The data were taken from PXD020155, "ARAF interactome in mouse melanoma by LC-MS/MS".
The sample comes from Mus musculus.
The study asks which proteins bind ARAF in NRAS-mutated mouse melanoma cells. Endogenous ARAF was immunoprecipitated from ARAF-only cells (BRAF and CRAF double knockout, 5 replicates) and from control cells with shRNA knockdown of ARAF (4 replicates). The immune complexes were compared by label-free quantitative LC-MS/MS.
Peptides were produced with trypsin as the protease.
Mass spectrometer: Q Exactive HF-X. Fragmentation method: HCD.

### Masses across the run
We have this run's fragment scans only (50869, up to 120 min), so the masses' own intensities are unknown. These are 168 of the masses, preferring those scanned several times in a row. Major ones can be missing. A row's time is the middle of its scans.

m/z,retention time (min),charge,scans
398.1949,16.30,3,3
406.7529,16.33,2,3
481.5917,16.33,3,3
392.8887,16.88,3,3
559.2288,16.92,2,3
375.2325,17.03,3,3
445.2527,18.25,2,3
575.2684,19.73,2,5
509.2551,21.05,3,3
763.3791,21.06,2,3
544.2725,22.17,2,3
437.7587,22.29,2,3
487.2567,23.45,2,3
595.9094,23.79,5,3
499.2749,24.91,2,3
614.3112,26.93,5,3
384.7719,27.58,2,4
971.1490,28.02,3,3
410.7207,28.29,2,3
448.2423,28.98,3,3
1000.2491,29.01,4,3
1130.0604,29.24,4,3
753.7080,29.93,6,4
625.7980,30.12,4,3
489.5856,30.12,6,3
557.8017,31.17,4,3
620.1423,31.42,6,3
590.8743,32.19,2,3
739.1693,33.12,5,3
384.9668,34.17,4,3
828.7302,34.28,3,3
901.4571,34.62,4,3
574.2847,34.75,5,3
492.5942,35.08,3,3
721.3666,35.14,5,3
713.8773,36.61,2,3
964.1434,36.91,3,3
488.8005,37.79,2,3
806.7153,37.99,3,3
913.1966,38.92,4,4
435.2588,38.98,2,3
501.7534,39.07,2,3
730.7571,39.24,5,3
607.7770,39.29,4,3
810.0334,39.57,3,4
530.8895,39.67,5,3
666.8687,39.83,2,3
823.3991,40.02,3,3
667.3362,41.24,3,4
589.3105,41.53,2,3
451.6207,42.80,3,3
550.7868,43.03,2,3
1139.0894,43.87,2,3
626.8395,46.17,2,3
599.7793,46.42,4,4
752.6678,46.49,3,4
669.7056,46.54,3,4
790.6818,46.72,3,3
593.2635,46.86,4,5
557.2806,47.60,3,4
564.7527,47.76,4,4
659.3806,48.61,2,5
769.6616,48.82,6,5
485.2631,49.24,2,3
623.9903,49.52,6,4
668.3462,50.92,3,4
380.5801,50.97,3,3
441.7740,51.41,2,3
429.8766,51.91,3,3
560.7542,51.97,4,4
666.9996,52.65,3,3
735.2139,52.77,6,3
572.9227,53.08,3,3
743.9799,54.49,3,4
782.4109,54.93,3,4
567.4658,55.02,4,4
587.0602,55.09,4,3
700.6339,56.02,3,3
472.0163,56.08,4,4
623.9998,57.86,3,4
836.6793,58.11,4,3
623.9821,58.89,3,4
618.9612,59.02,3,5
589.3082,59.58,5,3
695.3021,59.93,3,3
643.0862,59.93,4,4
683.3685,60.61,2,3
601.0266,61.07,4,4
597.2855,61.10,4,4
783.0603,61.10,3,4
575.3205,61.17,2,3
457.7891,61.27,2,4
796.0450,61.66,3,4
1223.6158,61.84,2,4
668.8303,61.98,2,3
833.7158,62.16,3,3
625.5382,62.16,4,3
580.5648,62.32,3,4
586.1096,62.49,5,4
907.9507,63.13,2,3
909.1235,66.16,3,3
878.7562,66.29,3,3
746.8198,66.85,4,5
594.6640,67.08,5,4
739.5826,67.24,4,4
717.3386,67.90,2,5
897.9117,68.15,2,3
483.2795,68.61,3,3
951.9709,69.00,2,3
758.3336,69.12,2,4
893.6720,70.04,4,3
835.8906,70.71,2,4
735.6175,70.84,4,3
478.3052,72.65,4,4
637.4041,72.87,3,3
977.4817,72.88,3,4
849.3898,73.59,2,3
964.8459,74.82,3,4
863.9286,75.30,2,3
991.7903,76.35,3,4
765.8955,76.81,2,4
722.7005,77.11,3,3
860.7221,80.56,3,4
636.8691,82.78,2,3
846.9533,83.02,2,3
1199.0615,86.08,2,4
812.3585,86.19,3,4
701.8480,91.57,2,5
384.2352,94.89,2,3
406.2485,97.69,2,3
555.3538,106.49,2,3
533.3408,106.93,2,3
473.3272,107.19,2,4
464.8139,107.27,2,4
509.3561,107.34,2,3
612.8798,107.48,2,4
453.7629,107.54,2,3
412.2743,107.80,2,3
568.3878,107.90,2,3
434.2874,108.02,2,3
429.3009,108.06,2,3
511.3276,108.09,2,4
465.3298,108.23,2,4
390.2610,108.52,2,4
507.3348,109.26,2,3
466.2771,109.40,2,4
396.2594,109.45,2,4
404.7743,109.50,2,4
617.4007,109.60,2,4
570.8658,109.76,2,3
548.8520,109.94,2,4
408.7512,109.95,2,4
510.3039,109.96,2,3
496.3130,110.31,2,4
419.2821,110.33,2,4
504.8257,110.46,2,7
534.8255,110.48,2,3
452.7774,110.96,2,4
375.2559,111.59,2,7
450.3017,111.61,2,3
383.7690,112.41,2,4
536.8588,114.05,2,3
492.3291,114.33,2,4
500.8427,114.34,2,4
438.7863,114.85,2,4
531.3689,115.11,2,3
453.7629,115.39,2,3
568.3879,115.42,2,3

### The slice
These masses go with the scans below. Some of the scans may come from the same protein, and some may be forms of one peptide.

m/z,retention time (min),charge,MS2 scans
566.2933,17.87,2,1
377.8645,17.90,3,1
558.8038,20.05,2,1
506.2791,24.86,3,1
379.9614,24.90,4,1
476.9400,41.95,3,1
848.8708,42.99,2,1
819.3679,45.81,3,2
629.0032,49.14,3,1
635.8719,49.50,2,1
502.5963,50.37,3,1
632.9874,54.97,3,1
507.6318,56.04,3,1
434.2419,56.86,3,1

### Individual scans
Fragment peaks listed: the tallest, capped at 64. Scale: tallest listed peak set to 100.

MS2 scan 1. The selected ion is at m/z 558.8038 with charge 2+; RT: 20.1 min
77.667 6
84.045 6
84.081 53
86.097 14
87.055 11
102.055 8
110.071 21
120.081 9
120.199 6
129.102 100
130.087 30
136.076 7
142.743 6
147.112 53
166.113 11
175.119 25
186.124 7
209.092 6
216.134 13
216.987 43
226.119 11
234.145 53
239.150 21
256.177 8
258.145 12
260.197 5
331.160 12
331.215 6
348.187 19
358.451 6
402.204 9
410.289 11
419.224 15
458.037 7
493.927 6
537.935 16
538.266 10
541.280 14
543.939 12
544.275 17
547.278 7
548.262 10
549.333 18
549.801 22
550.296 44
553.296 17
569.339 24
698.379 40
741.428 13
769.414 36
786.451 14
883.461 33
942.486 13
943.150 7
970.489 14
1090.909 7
Sequence: VRALEEANSK
Match confidence: 0.99
Also possible: none found
Matched peaks: 84.045 = Imm-E-H2O | 84.081 = Imm-K-NH3 | 86.097 = Imm-L/I | 87.055 = Imm-N | 102.055 = Imm-E | 129.102 = y1-H2O | 130.087 = y1-NH3 | 147.112 = y1 | 216.134 = y2-H2O | 234.145 = y2 | 239.150 = b2-NH3 | 256.177 = b2 | 331.160 = y3-NH3 | 348.187 = y3 | 402.204 = y4-NH3 | 419.224 = y4 | 548.262 = y5 | 549.801 = precursor-H2O^2 | 550.296 = precursor-NH3^2 | 569.339 = b5 | 698.379 = b6 | 741.428 = a7 | 769.414 = b7 | 883.461 = b8 | 970.489 = b9

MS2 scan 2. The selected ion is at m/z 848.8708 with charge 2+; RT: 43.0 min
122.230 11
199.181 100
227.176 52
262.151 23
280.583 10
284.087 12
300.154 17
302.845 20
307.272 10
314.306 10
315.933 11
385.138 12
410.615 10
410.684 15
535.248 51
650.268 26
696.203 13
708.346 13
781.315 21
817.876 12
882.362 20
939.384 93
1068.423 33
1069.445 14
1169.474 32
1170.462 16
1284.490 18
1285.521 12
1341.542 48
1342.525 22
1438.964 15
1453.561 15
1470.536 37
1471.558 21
Sequence: LLEGDTEGTMDGSESR
Match confidence: 0.99
Also possible: none found
Matched peaks: 199.181 = a2 | 227.176 = b2 | 262.151 = y2 | 300.154 = LEG internal | 535.248 = y5 | 650.268 = y6 | 781.315 = y7 | 882.362 = y8 | 939.384 = y9 | 1068.423 = y10 | 1169.474 = y11 | 1284.490 = y12

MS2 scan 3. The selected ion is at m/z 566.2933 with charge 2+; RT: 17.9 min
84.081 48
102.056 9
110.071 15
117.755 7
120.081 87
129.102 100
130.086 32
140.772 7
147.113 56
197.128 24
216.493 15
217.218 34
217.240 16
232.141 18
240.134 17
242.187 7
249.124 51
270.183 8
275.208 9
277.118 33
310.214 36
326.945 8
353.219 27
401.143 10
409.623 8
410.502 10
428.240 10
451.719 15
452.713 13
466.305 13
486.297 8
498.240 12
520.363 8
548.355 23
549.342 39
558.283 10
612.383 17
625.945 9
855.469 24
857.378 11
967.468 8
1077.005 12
Sequence: FENEHSLKK
Match confidence: 0.95
Also possible: none found
Matched peaks: 84.081 = Imm-K-NH3 | 102.056 = Imm-E | 110.071 = Imm-H | 120.081 = Imm-F | 129.102 = y1-H2O | 130.086 = y1-NH3 | 147.113 = y1 | 249.124 = a2 | 275.208 = y2 | 277.118 = b2 | 428.240 = y7^2 | 612.383 = y5 | 855.469 = y7 | 857.378 = b7 | 967.468 = b8-H2O

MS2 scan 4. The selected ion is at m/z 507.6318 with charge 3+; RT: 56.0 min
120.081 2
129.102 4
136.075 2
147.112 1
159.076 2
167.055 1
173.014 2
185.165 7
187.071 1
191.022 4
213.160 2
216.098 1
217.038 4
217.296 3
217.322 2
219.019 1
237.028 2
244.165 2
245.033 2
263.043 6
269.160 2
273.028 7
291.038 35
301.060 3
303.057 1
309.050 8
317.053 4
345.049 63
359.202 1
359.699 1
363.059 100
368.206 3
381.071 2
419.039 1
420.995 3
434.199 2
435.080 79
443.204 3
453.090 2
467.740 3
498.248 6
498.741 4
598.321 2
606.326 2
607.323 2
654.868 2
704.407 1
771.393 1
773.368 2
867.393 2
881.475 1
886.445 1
Sequence: IVLSQVNEIQKHI
Match confidence: 0.90
Also possible: none found
Matched peaks: 185.165 = a2 | 213.160 = b2 | 269.160 = y2 | 598.321 = y10^2 | 654.868 = y11^2 | 704.407 = y12^2 | 881.475 = y7

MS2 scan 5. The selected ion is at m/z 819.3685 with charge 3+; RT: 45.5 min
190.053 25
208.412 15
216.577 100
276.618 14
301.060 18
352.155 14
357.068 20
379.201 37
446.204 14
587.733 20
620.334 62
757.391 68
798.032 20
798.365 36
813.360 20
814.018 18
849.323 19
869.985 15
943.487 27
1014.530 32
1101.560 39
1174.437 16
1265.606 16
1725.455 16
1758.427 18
Sequence: [Acetyl]-M[Oxidation]NSSHSFNQTYSASVHSLGSTR
Match confidence: 0.90
Also possible: none found
Matched peaks: 190.053 = b1 | 379.201 = y7^2 | 587.733 = b10-H2O^2 | 620.334 = y6 | 757.391 = y7 | 798.032 = precursor-CH4SO^3 | 798.365 = precursor-CH4SO^3 13C | 813.360 = precursor-H2O^3 | 849.323 = b7 | 943.487 = y9 | 1014.530 = y10 | 1101.560 = y11 | 1174.437 = b10-H2O

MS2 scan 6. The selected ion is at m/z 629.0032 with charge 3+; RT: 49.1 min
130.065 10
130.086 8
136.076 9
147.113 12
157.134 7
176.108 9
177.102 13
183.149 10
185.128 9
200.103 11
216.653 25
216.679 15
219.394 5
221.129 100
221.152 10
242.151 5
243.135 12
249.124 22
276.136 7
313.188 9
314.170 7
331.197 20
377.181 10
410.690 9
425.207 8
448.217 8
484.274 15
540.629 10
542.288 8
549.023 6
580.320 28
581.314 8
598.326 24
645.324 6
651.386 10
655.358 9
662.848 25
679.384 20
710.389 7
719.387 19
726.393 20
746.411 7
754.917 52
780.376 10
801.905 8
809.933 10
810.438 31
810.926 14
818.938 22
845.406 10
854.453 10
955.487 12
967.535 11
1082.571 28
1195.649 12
Sequence: TFQALEIDLQAQHSRK
Match confidence: 0.99
Also possible: none found
Matched peaks: 130.086 = y1-NH3 | 147.113 = y1 | 157.134 = AL-CO internal | 185.128 = AL internal | 200.103 = QA internal | 221.129 = a2 | 242.151 = LQ internal | 243.135 = LE internal | 249.124 = b2 | 314.170 = ALE internal | 377.181 = b3 | 448.217 = b4 | 484.274 = y8^2 | 598.326 = y10^2 | 655.358 = y5 | 662.848 = y11^2 | 710.389 = y12-H2O^2 | 719.387 = y12^2 | 726.393 = y6 | 746.411 = y13-NH3^2 | 754.917 = y13^2 | 809.933 = y14-H2O^2 | 810.438 = y14-NH3^2 | 818.938 = y14^2 | 854.453 = y7 | 967.535 = y8 | 1082.571 = y9 | 1195.649 = y10

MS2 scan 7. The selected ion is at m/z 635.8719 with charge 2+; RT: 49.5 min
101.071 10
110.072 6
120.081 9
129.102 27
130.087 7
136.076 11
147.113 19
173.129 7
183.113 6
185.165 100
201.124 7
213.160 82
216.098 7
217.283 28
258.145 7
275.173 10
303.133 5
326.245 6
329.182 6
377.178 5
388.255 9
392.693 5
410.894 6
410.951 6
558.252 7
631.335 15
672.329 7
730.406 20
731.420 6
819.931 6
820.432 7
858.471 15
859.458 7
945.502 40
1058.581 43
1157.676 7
Sequence: IVLSQVNEIQK
Match confidence: 0.99
Also possible: none found
Matched peaks: 101.071 = Imm-Q | 129.102 = y1-H2O | 130.087 = y1-NH3 | 147.113 = y1 | 173.129 = LS-CO internal | 183.113 = LS-H2O internal | 185.165 = a2 | 201.124 = LS internal | 213.160 = b2 | 216.098 = SQ internal | 258.145 = y2-NH3 | 275.173 = y2 | 326.245 = b3 | 329.182 = LSQ internal | 388.255 = y3 | 631.335 = y5 | 730.406 = y6 | 858.471 = y7 | 945.502 = y8 | 1058.581 = y9

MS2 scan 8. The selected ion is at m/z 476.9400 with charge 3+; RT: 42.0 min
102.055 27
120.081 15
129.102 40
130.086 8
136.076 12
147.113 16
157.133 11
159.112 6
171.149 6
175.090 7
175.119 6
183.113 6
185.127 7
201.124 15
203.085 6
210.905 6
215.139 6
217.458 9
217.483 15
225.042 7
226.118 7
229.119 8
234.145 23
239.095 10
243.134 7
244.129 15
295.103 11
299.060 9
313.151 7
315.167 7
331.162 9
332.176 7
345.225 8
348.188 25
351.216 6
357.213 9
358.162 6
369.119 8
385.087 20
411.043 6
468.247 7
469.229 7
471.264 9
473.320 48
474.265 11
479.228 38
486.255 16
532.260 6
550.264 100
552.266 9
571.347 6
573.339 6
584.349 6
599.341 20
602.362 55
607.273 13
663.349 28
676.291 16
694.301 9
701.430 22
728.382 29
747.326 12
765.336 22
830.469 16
Sequence: KDLEIEVEGLRK
Match confidence: 0.99
Also possible: none found
Matched peaks: 102.055 = Imm-E | 129.102 = y1-H2O | 130.086 = y1-NH3 | 147.113 = y1 | 226.118 = b2-H2O | 244.129 = b2 | 351.216 = y6^2 | 357.213 = b3 | 358.162 = DLE internal | 468.247 = b4-H2O | 469.229 = b4-NH3 | 471.264 = precursor-NH3^3 | 473.320 = y4 | 486.255 = b4 | 571.347 = a5 | 584.349 = y5-H2O | 599.341 = b5 | 602.362 = y5 | 701.430 = y6 | 728.382 = b6 | 830.469 = y7
Likely interfering peptide: DKFTDSAIAMNSK, 3+, precursor 476.57. Ions: 234.145 = y2 | 348.188 = y3 | 479.228 = y4 | 550.264 = y5 | 607.273 = b5 | 663.349 = y6 | 694.301 = b6 | 765.336 = b7

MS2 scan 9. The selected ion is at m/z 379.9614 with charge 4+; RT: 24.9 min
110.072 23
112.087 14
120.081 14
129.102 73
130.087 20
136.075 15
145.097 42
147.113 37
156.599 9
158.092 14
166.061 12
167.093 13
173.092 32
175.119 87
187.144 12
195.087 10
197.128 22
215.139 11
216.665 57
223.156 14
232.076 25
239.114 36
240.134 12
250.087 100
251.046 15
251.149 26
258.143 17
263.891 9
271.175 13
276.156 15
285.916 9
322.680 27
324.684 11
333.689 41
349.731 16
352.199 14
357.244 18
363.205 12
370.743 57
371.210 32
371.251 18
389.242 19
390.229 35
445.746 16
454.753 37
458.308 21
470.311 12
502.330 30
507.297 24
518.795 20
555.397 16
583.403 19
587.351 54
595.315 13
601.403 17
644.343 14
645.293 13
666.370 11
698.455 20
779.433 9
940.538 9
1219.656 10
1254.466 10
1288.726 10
Sequence: THLEKEIATYRR
Match confidence: 0.99
Also possible: none found
Matched peaks: 110.072 = Imm-H | 112.087 = Imm-R-NH3 | 136.075 = Imm-Y | 158.092 = y1-NH3 | 175.119 = y1 | 239.114 = b2 | 324.684 = y5-H2O^2 | 333.689 = y5^2 | 352.199 = b3 | 390.229 = y6^2 | 445.746 = y7-H2O^2 | 454.753 = y7^2 | 518.795 = y8^2 | 666.370 = y5

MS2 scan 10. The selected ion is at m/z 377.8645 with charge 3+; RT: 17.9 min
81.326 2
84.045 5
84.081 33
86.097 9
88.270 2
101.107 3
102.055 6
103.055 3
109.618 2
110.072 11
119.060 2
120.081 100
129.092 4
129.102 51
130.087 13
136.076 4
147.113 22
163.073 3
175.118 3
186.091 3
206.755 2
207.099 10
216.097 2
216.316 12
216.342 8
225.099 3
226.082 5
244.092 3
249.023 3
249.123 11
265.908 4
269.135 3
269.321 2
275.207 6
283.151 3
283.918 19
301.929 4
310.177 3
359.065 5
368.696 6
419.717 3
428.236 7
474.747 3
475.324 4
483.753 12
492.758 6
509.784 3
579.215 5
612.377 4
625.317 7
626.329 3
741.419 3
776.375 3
The same neutral mass as scan 3, at another charge and at about the same time. The peaks in common include that scan's y1, y2, y5 and y7^2.
Sequence: FENEHSLKK
Match confidence: 0.99
Also possible: none found
Matched peaks: 84.045 = Imm-E-H2O | 84.081 = Imm-K-NH3 | 86.097 = Imm-L/I | 101.107 = Imm-K | 102.055 = Imm-E | 110.072 = Imm-H | 120.081 = Imm-F | 129.102 = y1-H2O | 130.087 = y1-NH3 | 147.113 = y1 | 216.097 = EN-CO internal | 225.099 = HS internal | 226.082 = EN-H2O internal | 244.092 = EN internal | 249.123 = a2 | 275.207 = y2 | 428.236 = y7^2 | 475.324 = y4 | 483.753 = y8-H2O^2 | 492.758 = y8^2 | 612.377 = y5 | 741.419 = y6

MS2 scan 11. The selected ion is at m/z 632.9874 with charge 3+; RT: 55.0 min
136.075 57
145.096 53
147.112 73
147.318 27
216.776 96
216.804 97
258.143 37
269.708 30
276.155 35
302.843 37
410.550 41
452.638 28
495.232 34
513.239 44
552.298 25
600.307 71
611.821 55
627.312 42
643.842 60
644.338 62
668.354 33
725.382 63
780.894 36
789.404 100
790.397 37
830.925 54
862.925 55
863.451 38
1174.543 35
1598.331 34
Sequence: ATM[Oxidation]QNLNDRLATYLEK
Match confidence: 0.99
Also possible: none found
Matched peaks: 136.075 = Imm-Y | 145.096 = a2 | 147.112 = y1 | 258.143 = y2-H2O | 276.155 = y2 | 552.298 = y4 | 611.821 = y10^2 | 627.312 = precursor-NH3^3 | 668.354 = y11^2 | 725.382 = y12^2 | 780.894 = y13-NH3^2 | 789.404 = y13^2 | 830.925 = y14-CH4SO^2 | 862.925 = y14^2

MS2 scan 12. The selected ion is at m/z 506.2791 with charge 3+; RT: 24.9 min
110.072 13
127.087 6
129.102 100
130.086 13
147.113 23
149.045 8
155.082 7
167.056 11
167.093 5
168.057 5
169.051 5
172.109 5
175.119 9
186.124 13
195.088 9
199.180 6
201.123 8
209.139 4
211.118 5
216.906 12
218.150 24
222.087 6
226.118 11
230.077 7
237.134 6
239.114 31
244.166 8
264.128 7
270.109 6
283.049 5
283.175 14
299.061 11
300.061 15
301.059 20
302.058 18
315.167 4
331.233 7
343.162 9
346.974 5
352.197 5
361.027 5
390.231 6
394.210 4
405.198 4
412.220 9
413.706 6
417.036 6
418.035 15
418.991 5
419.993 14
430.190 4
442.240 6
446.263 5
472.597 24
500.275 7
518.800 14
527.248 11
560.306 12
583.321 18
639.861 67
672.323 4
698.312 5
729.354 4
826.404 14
The same neutral mass as scan 9, in a different charge state and at about the same time. The peaks in common include that scan's b2, b3, y1, y6^2 and y8^2.
Sequence: THLEKEIATYRR
Match confidence: 0.90
Also possible: none found
Matched peaks: 110.072 = Imm-H | 175.119 = y1 | 211.118 = a2 | 239.114 = b2 | 352.197 = b3 | 390.231 = y6^2 | 472.597 = y11^3 | 500.275 = precursor-H2O^3 | 518.800 = y8^2 | 583.321 = y9^2 | 639.861 = y10^2

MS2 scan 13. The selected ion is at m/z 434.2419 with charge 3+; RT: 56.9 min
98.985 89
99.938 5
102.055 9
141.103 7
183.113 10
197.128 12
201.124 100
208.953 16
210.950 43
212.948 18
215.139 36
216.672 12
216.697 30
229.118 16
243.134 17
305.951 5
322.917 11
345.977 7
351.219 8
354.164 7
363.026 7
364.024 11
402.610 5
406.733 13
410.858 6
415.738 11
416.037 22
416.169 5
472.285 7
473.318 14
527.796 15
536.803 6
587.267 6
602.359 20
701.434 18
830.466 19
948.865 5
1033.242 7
Against scan 8, the neutral mass is about 128.09 Da lighter. Shared peaks include that scan's y4, y5, y6, y6^2 and y7. Moved by the same mass: that scan's b3 to 229.118 (b2 here).
Sequence: DLEIEVEGLRK
Match confidence: 0.99
Also possible: none found
Matched peaks: 102.055 = Imm-E | 201.124 = a2 | 229.118 = b2 | 351.219 = y6^2 | 406.733 = y7-H2O^2 | 415.738 = y7^2 | 472.285 = y8^2 | 473.318 = y4 | 527.796 = y9-H2O^2 | 536.803 = y9^2 | 602.359 = y5 | 701.434 = y6 | 830.466 = y7

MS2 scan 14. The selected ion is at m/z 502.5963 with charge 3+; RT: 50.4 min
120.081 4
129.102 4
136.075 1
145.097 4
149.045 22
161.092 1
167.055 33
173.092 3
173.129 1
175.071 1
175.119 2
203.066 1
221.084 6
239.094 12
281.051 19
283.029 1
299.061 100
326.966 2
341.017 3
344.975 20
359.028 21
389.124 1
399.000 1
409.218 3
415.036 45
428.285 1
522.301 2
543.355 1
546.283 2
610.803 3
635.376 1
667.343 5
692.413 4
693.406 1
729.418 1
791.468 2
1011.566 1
Sequence: TALENMLTETRAR
Match confidence: 0.90
Also possible: none found
Matched peaks: 145.097 = a2 | 173.092 = b2 | 175.119 = y1 | 546.283 = y9^2 | 610.803 = y10^2 | 667.343 = y11^2

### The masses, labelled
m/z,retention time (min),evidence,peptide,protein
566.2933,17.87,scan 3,FENEHSLKK,"Krt23 (or a close relative), a contaminant"
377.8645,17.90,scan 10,FENEHSLKK,"Krt23 (or a close relative), a contaminant"
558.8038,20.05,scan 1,VRALEEANSK,"Krt23 (or a close relative), a contaminant"
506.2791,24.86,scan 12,THLEKEIATYRR,"Krt23 (or a close relative), a contaminant"
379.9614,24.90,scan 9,THLEKEIATYRR,"Krt23 (or a close relative), a contaminant"
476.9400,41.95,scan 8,KDLEIEVEGLRK,"Krt23 (or a close relative), a contaminant"
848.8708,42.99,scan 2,LLEGDTEGTMDGSESR,"Krt23 (or a close relative), a contaminant"
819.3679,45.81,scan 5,[Acetyl]-M[Oxidation]NSSHSFNQTYSASVHSLGSTR,"Krt23 (or a close relative), a contaminant"
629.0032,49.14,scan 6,TFQALEIDLQAQHSRK,"Krt23 (or a close relative), a contaminant"
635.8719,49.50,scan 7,IVLSQVNEIQK,"Krt23 (or a close relative), a contaminant"
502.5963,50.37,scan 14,TALENMLTETRAR,"Krt23 (or a close relative), a contaminant"
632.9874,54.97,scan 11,ATM[Oxidation]QNLNDRLATYLEK,"Krt23 (or a close relative), a contaminant"
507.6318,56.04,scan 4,IVLSQVNEIQKHI,"Krt23 (or a close relative), a contaminant"
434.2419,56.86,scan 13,DLEIEVEGLRK,"Krt23 (or a close relative), a contaminant"

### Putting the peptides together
- Scans 1, 2, 3, 4, 5, 6, 7, 8, 9, 10, 11, 12, 13 and 14: 12 peptides of Keratin, type I cytoskeletal 23 (Krt23, Q99PS0), a common contaminant. These scans cover residues 1-22, 74-99, 161-180, 293-321, 362-389 and 410-422 of its 422 residues.